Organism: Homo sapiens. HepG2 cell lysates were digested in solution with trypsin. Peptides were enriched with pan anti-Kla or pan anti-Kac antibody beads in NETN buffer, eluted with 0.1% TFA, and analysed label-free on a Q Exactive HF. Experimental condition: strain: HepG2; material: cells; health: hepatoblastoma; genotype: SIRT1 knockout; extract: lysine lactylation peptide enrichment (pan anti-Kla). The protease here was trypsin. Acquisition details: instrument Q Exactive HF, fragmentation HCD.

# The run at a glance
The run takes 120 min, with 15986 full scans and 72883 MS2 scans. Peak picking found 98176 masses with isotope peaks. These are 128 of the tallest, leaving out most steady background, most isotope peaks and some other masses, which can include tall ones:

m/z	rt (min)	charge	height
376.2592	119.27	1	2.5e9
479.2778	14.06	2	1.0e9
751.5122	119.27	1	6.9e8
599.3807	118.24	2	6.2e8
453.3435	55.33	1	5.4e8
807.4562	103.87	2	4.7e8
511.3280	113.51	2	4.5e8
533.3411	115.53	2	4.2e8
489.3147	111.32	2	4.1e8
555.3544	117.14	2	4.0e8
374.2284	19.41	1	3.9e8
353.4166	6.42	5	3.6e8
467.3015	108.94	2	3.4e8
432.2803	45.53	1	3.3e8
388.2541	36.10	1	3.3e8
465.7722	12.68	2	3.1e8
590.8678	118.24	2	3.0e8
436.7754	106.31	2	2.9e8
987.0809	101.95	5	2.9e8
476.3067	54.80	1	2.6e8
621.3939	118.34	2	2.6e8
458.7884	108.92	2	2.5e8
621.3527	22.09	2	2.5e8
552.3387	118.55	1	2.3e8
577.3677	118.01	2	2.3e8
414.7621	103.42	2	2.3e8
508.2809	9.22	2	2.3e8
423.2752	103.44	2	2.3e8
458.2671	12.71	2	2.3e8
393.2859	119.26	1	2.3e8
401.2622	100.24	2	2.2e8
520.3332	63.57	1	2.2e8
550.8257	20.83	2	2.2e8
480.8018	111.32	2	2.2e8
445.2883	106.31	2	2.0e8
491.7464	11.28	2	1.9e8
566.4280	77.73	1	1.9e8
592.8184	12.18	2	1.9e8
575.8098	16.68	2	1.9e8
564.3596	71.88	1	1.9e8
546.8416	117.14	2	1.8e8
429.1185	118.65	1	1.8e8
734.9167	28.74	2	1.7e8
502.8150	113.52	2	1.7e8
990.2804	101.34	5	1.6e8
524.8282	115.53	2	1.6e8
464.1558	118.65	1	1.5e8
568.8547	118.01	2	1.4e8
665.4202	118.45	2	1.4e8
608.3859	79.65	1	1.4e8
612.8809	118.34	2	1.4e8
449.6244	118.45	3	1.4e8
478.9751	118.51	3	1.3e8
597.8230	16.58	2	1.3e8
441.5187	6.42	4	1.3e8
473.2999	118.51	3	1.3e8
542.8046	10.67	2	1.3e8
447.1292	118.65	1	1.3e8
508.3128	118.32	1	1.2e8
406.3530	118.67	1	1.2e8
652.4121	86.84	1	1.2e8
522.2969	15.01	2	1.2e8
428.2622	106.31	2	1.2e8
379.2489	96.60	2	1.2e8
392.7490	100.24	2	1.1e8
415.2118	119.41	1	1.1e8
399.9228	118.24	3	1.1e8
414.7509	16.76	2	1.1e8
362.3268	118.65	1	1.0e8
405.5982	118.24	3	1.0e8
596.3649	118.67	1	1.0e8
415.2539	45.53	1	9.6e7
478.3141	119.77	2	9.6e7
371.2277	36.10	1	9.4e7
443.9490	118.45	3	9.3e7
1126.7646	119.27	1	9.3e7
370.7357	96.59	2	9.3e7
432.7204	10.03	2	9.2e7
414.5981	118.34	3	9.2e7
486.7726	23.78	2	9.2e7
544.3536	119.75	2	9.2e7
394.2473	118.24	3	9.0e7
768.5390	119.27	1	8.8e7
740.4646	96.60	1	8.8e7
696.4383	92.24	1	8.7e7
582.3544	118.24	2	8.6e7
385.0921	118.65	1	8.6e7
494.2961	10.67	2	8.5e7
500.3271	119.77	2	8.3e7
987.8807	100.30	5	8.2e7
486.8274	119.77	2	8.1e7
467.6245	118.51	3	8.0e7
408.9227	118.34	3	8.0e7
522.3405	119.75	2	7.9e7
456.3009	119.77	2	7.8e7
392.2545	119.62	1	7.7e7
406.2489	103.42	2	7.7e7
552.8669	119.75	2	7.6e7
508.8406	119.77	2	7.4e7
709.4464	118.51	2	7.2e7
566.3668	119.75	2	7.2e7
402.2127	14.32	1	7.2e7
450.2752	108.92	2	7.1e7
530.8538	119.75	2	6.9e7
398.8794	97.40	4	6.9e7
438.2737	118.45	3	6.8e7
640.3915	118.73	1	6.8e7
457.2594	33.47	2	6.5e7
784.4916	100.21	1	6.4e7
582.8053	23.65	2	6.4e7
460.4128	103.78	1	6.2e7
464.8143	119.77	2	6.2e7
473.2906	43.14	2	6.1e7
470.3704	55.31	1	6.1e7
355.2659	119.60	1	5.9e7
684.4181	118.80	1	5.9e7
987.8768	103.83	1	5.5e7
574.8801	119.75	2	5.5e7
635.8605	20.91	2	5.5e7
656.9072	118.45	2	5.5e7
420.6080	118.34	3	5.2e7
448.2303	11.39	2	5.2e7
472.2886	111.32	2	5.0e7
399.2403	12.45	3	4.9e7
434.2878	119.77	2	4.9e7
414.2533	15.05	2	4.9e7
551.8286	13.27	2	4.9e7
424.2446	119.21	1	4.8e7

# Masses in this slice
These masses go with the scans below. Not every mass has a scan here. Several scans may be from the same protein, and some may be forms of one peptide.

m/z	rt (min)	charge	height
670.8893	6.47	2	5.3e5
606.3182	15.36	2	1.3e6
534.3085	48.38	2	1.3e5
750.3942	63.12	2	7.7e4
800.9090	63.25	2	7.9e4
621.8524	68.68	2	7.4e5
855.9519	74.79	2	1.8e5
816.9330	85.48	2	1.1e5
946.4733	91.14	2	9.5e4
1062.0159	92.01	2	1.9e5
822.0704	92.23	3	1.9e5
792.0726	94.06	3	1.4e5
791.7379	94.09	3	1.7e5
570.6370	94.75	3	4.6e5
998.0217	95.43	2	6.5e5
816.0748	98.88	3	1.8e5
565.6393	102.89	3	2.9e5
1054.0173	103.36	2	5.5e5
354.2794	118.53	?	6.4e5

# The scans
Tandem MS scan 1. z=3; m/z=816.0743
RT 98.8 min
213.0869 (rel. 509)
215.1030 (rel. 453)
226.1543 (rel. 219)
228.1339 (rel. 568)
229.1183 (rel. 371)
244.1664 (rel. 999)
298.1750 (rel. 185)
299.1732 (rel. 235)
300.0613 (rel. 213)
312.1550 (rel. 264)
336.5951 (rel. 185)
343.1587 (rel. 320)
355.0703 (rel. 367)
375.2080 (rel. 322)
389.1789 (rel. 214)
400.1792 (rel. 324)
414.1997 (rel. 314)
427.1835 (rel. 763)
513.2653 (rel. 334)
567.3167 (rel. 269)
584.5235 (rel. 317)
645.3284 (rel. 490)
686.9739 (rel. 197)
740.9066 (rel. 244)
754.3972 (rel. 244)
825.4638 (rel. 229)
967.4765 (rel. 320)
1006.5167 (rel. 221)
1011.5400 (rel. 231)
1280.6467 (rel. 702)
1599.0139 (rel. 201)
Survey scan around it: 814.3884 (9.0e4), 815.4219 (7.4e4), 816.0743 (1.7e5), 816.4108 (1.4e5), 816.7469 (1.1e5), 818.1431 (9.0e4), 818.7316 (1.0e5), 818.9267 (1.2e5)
Fragment ions: 215.1030 is b2, 226.1543 is y2-H2O, 244.1664 is y2, 299.1732 is internal-INA, 312.1550 is internal-PDV, 343.1587 is internal-DIN, 375.2080 is y3, 414.1997 is internal-DINA, 427.1835 is internal-PDVD, 513.2653 is b5, 754.3972 is y12^2, 825.4638 is y6, 967.4765 is y16^2, 1011.5400 is y7, 1280.6467 is y10
Likeliest peptide: VDINAPDVDVQGPDWHLK(+72.02)MPK (confidence 0.35) or anything else (confidence 0.65)
From: Neuroblast differentiation-associated protein AHNAK (AHNAK, Q09666), if the peptide is right

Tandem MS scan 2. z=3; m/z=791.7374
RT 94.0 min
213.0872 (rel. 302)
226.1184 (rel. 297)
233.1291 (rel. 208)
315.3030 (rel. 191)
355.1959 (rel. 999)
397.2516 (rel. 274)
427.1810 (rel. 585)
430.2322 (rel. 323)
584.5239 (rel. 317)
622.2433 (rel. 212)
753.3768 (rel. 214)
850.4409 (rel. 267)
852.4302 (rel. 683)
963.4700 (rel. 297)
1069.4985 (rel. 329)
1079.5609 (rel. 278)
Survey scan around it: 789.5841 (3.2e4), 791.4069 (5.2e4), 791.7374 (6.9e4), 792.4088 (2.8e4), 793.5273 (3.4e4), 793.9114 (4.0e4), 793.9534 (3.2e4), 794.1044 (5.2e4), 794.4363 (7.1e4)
Fragment ions: 213.0872 is internal-PD, 355.1959 is b3, 397.2516 is y3, 427.1810 is internal-PDVD, 753.3768 is y13^2, 850.4409 is b8-NH3, 852.4302 is y7, 963.4700 is y8-NH3, 1079.5609 is y9
Likeliest peptide: GPK(+72.02)VDINAPDVDVQGPDWHLK via the M+1 peak (confidence 0.40) or anything else (confidence 0.60)
From: Neuroblast differentiation-associated protein AHNAK (AHNAK, Q09666), if the peptide is right

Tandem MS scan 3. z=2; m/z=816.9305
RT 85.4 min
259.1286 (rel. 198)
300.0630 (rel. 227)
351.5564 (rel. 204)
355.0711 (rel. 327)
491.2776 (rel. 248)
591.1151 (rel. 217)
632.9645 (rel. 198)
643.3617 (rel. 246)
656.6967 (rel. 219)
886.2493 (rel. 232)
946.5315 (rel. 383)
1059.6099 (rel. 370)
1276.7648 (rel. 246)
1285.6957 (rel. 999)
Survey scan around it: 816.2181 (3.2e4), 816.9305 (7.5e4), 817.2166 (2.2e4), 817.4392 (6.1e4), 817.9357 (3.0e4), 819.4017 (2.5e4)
Fragment ions: 491.2776 is y4, 643.3617 is y11^2, 946.5315 is y8, 1059.6099 is y9, 1285.6957 is y11
Likeliest peptide: ISM(+15.99)PEIDLNLK(+72.02)GSK (confidence 0.35) or anything else (confidence 0.65)
From: Neuroblast differentiation-associated protein AHNAK (AHNAK, Q09666), if the peptide is right

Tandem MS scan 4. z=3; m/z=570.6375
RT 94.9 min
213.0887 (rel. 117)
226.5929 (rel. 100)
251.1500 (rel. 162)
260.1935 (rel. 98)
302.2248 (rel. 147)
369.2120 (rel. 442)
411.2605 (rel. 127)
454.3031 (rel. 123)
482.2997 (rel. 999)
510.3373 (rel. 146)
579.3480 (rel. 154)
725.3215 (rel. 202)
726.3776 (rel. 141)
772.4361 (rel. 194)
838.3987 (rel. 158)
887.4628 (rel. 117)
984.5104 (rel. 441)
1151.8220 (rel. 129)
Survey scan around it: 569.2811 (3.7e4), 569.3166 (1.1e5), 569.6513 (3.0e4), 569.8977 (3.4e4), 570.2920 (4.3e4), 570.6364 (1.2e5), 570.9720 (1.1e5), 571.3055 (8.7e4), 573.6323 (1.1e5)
Fragment ions: 251.1500 is internal-LH, 260.1935 is y2, 369.2120 is b3, 411.2605 is internal-PK(+72.02)I, 454.3031 is a4, 482.2997 is b4, 510.3373 is y4, 579.3480 is b5, 725.3215 is internal-PDFDLH, 726.3776 is b6, 772.4361 is y6, 887.4628 is y7, 984.5104 is y8
Likeliest peptide: APK(+72.02)IPM(+15.99)PDFDLHLK (confidence 0.35) or anything else (confidence 0.65)
From: Neuroblast differentiation-associated protein AHNAK (AHNAK, Q09666), if the peptide is right

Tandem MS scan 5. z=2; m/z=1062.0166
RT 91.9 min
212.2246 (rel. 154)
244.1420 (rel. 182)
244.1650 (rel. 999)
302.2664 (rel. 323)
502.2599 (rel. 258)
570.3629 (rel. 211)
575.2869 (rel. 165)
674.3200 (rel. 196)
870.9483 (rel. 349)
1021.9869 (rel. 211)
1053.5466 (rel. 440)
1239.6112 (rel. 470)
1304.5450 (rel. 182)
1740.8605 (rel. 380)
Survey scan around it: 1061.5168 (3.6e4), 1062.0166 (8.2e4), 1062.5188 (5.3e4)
Fragment ions: 244.1650 is y2, 502.2599 is internal-PGFK(+72.02), 570.3629 is y5, 870.9483 is y16^2, 1053.5466 is y10, 1239.6112 is y12, 1740.8605 is y16
Likeliest peptide: FSM(+15.99)PGFK(+72.02)GEGPDVDVNLPK via the M+1 peak (confidence 0.40) or anything else (confidence 0.60)
From: Neuroblast differentiation-associated protein AHNAK (AHNAK, Q09666), if the peptide is right

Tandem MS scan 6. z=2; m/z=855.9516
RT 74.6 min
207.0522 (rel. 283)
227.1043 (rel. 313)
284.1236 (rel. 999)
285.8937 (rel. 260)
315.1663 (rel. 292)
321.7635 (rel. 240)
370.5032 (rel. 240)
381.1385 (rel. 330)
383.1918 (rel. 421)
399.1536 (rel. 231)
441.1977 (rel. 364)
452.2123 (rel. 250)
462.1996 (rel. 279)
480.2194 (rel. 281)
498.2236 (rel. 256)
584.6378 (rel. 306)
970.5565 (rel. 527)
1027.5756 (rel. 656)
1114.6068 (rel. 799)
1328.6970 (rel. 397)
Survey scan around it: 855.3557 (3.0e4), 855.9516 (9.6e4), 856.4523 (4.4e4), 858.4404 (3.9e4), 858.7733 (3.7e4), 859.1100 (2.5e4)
Fragment ions: 227.1043 is internal-PE, 284.1236 is b3, 315.1663 is y3-H2O, 383.1918 is b4, 441.1977 is internal-PEVD, 498.2236 is b5, 970.5565 is y8, 1027.5756 is y9, 1114.6068 is y10, 1328.6970 is y12
Likeliest peptide: GPEVDVSGPK(+72.02)LNIEGK (confidence 0.35) or anything else (confidence 0.65)
From: Neuroblast differentiation-associated protein AHNAK (AHNAK, Q09666), if the peptide is right

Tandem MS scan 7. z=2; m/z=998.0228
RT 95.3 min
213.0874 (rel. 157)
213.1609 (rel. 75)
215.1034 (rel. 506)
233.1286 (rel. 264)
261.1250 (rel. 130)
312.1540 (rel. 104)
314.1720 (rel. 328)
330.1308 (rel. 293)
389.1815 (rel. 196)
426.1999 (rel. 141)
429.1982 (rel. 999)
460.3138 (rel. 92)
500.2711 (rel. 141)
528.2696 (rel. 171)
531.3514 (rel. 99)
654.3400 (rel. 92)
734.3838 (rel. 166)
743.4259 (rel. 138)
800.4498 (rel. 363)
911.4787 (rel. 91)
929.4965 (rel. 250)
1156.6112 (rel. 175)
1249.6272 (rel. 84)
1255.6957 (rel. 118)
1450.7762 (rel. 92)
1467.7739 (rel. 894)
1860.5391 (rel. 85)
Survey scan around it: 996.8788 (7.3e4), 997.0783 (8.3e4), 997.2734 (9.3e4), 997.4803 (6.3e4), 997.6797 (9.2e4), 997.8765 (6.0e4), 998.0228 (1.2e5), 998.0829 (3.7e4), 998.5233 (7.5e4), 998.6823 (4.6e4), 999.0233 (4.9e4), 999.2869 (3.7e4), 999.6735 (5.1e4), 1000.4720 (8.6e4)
Fragment ions: 213.0874 is internal-PD, 215.1034 is b2, 312.1540 is internal-DVP, 314.1720 is b3, 330.1308 is internal-DVD, 426.1999 is internal-PDVN, 429.1982 is b4, 460.3138 is y3, 500.2711 is a5, 528.2696 is b5, 531.3514 is y4, 734.3838 is y13^2, 743.4259 is y6, 800.4498 is y7, 911.4787 is y8-H2O, 929.4965 is y8, 1156.6112 is y10, 1255.6957 is y11, 1467.7739 is y13
Likeliest peptide: VDVDVPDVNIEGPDAK(+72.02)LK (confidence 0.75) or anything else (confidence 0.25)
From: Neuroblast differentiation-associated protein AHNAK (AHNAK, Q09666), if the peptide is right

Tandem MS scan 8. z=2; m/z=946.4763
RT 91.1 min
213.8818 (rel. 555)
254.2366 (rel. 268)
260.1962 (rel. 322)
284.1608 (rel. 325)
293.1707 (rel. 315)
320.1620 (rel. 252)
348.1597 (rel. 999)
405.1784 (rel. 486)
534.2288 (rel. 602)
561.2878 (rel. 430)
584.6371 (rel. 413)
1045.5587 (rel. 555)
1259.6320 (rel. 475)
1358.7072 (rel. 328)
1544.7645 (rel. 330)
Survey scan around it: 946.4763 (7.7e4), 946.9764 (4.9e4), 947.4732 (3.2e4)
Fragment ions: 260.1962 is y2, 284.1608 is b2-CH4SO, 320.1620 is a2, 348.1597 is b2, 405.1784 is b3, 534.2288 is b4, 561.2878 is y5, 1045.5587 is y10, 1259.6320 is y12, 1358.7072 is y13, 1544.7645 is y15
Likeliest peptide: M(+15.99)K(+72.02)GEVDVSLANVEGDLK (confidence 0.40) or anything else (confidence 0.60)
From: Neuroblast differentiation-associated protein AHNAK (AHNAK, Q09666), if the peptide is right

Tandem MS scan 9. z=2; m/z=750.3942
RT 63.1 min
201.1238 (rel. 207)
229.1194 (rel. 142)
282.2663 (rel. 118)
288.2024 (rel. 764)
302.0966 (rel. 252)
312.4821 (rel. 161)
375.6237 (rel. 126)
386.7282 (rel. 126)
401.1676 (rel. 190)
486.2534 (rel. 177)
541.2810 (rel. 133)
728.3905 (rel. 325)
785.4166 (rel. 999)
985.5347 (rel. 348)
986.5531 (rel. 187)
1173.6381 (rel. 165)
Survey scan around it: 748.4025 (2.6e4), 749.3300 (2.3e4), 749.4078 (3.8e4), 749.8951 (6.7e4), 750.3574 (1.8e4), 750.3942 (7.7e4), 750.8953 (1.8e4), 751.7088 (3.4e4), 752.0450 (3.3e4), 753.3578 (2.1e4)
Fragment ions: 201.1238 is a2, 229.1194 is b2, 288.2024 is y2, 302.0966 is internal-EGD, 401.1676 is b4, 486.2534 is internal-GDLK(+72.02), 728.3905 is y6, 785.4166 is y7, 985.5347 is y8
Likeliest peptide: VEGDLK(+72.02)GPEVDIR via the M+1 peak (confidence 0.90)
From: Neuroblast differentiation-associated protein AHNAK (AHNAK, Q09666)

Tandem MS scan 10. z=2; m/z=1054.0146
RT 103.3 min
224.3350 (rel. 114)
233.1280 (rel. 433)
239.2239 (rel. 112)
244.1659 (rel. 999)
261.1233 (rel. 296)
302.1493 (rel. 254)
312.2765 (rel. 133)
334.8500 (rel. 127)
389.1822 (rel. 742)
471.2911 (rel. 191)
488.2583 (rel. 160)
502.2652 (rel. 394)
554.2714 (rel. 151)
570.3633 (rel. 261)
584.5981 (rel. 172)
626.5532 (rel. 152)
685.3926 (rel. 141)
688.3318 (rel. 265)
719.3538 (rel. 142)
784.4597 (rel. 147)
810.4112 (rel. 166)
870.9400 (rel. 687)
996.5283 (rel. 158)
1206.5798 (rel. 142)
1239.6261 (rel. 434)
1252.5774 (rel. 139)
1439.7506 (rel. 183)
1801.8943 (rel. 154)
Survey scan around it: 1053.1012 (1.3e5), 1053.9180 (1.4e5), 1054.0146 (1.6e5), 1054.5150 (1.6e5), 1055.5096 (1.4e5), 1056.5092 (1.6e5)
Fragment ions: 244.1659 is y2, 302.1493 is internal-PGF, 471.2911 is y4, 502.2652 is internal-PGFK(+72.02), 570.3633 is y5, 685.3926 is y6, 688.3318 is internal-PGFK(+72.02)GE, 784.4597 is y7, 870.9400 is y16^2, 996.5283 is y9, 1239.6261 is y12, 1439.7506 is y13
Likeliest peptide: FSMPGFK(+72.02)GEGPDVDVNLPK via the M+1 peak (confidence 0.90)
From: Neuroblast differentiation-associated protein AHNAK (AHNAK, Q09666)

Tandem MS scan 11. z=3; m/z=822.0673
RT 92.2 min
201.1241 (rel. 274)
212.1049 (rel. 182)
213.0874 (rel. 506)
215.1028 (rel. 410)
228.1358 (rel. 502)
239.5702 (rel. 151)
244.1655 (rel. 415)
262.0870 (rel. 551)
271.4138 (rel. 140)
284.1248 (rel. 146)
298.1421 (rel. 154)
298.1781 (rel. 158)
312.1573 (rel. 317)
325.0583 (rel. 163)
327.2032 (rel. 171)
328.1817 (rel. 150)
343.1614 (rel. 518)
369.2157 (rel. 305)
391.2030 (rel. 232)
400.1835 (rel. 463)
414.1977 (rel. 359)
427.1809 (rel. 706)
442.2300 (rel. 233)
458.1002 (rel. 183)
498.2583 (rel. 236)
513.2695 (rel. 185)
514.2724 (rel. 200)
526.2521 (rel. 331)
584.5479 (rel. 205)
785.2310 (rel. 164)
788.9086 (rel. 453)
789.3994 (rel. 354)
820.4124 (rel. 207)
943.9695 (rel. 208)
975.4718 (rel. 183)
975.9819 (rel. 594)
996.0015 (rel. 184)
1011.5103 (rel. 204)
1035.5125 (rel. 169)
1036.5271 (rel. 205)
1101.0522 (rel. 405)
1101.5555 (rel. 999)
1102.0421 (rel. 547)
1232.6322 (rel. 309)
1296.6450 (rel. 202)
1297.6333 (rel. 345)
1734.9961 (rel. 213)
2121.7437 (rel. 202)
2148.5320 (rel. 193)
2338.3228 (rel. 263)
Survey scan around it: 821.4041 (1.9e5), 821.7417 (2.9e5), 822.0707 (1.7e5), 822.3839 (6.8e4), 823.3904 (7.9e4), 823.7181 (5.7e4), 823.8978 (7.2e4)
Fragment ions: 215.1028 is b2, 244.1655 is y2, 327.2032 is y3-CH4SO, 328.1817 is b3, 391.2030 is y3, 442.2300 is b4, 513.2695 is b5, 514.2724 is y7^2, 943.9695 is y16-CH4SO^2, 975.9819 is y16^2, 1296.6450 is y10
Likeliest peptide: VDINAPDVDVQ(+0.98)GPDWHLK(+72.02)M(+15.99)PK via the M+1 peak (confidence 0.35) or VDINAPDVDVQGPDWHLK(+72.02)M(+15.99)PK via the M+2 peak (confidence 0.05) or anything else (confidence 0.60)
A deamidated peptide is hard to tell from a heavier isotope of the unmodified one.
From: Neuroblast differentiation-associated protein AHNAK (AHNAK, Q09666), if the peptide is right

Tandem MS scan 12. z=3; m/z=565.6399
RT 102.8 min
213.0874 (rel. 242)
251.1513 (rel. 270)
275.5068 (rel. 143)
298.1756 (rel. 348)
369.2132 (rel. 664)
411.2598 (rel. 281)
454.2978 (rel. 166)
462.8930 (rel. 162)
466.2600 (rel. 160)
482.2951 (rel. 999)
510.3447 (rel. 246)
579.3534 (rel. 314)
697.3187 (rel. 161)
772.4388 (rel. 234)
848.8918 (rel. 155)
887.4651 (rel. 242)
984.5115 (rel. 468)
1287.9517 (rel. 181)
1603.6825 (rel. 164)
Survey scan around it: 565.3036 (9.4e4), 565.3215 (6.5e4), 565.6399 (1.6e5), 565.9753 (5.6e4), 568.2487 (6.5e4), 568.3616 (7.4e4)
Fragment ions: 213.0874 is internal-PD, 251.1513 is internal-LH, 298.1756 is internal-PK(+72.02), 369.2132 is b3, 411.2598 is internal-PK(+72.02)I, 482.2951 is b4, 510.3447 is y4, 579.3534 is b5, 772.4388 is y6, 887.4651 is y7, 984.5115 is y8
Likeliest peptide: APK(+72.02)IPMPDFDLHLK via the M+1 peak (confidence 0.90)
From: Neuroblast differentiation-associated protein AHNAK (AHNAK, Q09666)

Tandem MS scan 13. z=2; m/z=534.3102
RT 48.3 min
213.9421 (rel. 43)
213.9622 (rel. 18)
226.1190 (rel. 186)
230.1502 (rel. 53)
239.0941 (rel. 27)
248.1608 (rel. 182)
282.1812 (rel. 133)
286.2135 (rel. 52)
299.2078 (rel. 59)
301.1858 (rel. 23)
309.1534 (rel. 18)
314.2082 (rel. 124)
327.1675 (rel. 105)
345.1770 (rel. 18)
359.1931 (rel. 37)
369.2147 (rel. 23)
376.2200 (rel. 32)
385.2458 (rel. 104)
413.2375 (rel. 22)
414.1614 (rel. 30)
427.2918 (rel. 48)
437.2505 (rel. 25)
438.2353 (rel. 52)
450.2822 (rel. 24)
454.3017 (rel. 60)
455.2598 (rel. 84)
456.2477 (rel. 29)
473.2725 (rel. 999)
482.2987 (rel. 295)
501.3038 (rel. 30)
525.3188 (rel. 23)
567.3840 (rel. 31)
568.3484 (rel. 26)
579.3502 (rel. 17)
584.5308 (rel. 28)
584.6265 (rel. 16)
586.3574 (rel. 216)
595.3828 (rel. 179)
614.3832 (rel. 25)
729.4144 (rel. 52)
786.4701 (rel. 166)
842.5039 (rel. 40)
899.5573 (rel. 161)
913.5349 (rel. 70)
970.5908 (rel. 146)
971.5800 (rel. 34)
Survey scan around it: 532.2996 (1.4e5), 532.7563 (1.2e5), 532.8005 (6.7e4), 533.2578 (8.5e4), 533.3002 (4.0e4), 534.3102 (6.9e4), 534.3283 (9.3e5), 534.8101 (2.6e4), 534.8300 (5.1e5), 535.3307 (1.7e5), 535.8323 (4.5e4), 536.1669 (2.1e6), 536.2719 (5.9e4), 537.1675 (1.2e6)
Fragment ions: 226.1190 is b3, 301.1858 is y3, 413.2375 is y7-NH3^2, 501.3038 is y4, 614.3832 is y5, 729.4144 is y6, 842.5039 is y7, 913.5349 is y8
Likeliest peptide: GPALDIK(+72.02)GPK (confidence 0.40) or anything else (confidence 0.60)
From: Neuroblast differentiation-associated protein AHNAK (AHNAK, Q09666), if the peptide is right

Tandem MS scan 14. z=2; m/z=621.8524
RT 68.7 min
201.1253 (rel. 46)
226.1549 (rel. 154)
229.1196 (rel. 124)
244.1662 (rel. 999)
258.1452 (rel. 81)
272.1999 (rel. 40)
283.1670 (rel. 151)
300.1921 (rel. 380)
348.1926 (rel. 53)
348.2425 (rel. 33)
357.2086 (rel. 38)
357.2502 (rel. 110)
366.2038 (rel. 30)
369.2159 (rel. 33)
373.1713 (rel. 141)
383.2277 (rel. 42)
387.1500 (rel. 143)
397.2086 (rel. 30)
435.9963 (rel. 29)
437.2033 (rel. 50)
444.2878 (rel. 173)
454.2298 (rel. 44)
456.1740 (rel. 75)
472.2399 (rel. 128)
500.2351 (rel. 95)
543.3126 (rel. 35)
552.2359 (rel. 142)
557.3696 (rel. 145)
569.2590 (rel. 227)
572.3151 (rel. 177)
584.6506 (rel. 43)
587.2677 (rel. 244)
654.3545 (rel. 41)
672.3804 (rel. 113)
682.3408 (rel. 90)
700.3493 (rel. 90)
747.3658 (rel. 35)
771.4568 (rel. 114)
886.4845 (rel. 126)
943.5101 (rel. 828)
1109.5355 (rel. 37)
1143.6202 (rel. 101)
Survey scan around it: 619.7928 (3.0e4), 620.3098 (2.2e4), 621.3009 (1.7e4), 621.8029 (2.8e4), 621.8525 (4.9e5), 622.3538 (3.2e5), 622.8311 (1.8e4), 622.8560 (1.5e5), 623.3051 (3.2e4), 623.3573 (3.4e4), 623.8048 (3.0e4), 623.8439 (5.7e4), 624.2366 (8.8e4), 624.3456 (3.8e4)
Fragment ions: 201.1253 is internal-IS, 226.1549 is y2-H2O, 229.1196 is internal-DI, 244.1662 is y2, 258.1452 is internal-K(+72.02)G, 272.1999 is a2, 283.1670 is b2-NH3, 300.1921 is b2, 357.2086 is b3, 357.2502 is y3, 373.1713 is internal-K(+72.02)GD, 387.1500 is internal-GDVD, 444.2878 is y4, 454.2298 is b4-H2O, 472.2399 is b4, 557.3696 is y5, 572.3151 is y10^2, 672.3804 is y6, 771.4568 is y7, 886.4845 is y8, 943.5101 is y9, 1143.6202 is y10
Likeliest peptide: VK(+72.02)GDVDISLPK (confidence 0.75) or anything else (confidence 0.25)
From: Neuroblast differentiation-associated protein AHNAK (AHNAK, Q09666), if the peptide is right

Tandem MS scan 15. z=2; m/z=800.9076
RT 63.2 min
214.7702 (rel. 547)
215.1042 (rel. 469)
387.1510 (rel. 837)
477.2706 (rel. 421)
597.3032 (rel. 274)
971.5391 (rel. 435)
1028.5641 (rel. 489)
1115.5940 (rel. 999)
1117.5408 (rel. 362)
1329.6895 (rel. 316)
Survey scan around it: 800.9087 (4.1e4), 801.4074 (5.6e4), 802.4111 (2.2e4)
Fragment ions: 215.1042 is internal-DV, 387.1510 is b4, 477.2706 is y8-H2O^2, 971.5391 is y8, 1028.5641 is y9, 1115.5940 is y10, 1329.6895 is y12
Likeliest peptide: GDVDVSGPK(+72.02)LEGDIK (confidence 0.30) or GDVDVSGPKLEGDIK(+72.02) (confidence 0.05) or anything else (confidence 0.65)
The fragments leave the site open.
From: Neuroblast differentiation-associated protein AHNAK (AHNAK, Q09666), if the peptide is right

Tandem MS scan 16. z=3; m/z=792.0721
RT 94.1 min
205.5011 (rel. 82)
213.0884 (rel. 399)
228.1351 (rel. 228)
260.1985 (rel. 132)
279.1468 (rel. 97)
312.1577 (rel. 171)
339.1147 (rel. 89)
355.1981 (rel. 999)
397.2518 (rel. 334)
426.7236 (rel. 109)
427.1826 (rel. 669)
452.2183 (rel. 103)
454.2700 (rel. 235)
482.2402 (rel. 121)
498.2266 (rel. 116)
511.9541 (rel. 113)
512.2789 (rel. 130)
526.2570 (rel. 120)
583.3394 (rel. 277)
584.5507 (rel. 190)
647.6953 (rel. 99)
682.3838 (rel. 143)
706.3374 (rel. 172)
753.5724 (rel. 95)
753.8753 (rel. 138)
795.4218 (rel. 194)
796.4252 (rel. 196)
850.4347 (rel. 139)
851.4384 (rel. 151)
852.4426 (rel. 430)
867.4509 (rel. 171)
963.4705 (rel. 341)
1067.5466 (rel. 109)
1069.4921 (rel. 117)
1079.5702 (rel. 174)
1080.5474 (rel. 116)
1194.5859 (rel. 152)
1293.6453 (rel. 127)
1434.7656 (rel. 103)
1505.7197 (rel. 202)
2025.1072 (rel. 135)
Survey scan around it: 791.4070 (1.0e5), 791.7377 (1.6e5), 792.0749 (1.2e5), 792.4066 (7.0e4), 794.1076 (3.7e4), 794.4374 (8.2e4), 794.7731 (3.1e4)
Fragment ions: 213.0884 is internal-PD, 228.1351 is internal-IN, 260.1985 is y2, 312.1577 is internal-PDV, 355.1981 is b3, 397.2518 is y3, 426.7236 is y7^2, 427.1826 is internal-PDVD, 454.2700 is b4, 482.2402 is y8-NH3^2, 526.2570 is internal-PDVDV, 583.3394 is y4, 682.3838 is b6, 795.4218 is y6, 796.4252 is b7, 850.4347 is b8-NH3, 851.4384 is b8-NH3 13C, 852.4426 is y7, 867.4509 is b8, 963.4705 is y8-NH3, 1079.5702 is y9, 1194.5859 is y10, 1293.6453 is b12
Likeliest peptide: GPK(+72.02)VDINAPDVDVQGPDWHLK via the M+2 peak (confidence 0.90)
From: Neuroblast differentiation-associated protein AHNAK (AHNAK, Q09666)

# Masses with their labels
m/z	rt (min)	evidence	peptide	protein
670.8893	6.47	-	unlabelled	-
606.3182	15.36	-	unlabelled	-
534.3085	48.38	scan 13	GPALDIK(+72.02)GPK (only a guess)	AHNAK, if the peptide is right
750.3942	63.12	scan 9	VEGDLK(+72.02)GPEVDIR via the M+1 peak	AHNAK
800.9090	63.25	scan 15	GDVDVSGPK(+72.02)LEGDIK (only a guess)	AHNAK, if the peptide is right
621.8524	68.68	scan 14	VK(+72.02)GDVDISLPK (uncertain)	AHNAK, if the peptide is right
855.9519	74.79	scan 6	GPEVDVSGPK(+72.02)LNIEGK (only a guess)	AHNAK, if the peptide is right
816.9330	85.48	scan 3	ISM(+15.99)PEIDLNLK(+72.02)GSK (only a guess)	AHNAK, if the peptide is right
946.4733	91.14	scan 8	M(+15.99)K(+72.02)GEVDVSLANVEGDLK (only a guess)	AHNAK, if the peptide is right
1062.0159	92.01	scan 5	FSM(+15.99)PGFK(+72.02)GEGPDVDVNLPK via the M+1 peak (only a guess)	AHNAK, if the peptide is right
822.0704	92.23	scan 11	VDINAPDVDVQ(+0.98)GPDWHLK(+72.02)M(+15.99)PK via the M+1 peak (only a guess)	AHNAK, if the peptide is right
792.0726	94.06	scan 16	GPK(+72.02)VDINAPDVDVQGPDWHLK via the M+2 peak	AHNAK
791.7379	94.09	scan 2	GPK(+72.02)VDINAPDVDVQGPDWHLK via the M+1 peak (only a guess)	AHNAK, if the peptide is right
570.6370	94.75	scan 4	APK(+72.02)IPM(+15.99)PDFDLHLK (only a guess)	AHNAK, if the peptide is right
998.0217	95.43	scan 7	VDVDVPDVNIEGPDAK(+72.02)LK (uncertain)	AHNAK, if the peptide is right
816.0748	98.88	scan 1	VDINAPDVDVQGPDWHLK(+72.02)MPK (only a guess)	AHNAK, if the peptide is right
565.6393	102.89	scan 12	APK(+72.02)IPMPDFDLHLK via the M+1 peak	AHNAK
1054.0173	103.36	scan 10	FSMPGFK(+72.02)GEGPDVDVNLPK via the M+1 peak	AHNAK
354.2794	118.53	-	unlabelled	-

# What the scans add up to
- Scans 9, 10, 12 and 16: 4 peptides of Neuroblast differentiation-associated protein AHNAK (AHNAK, Q09666). These scans cover residues 2960-2973, 2988-3000, 3030-3048 and 3129-3149 of its 5890 residues. Scans 1, 2, 3, 4, 5, 6, 7, 8, 11, 13, 14 and 15 may belong here too.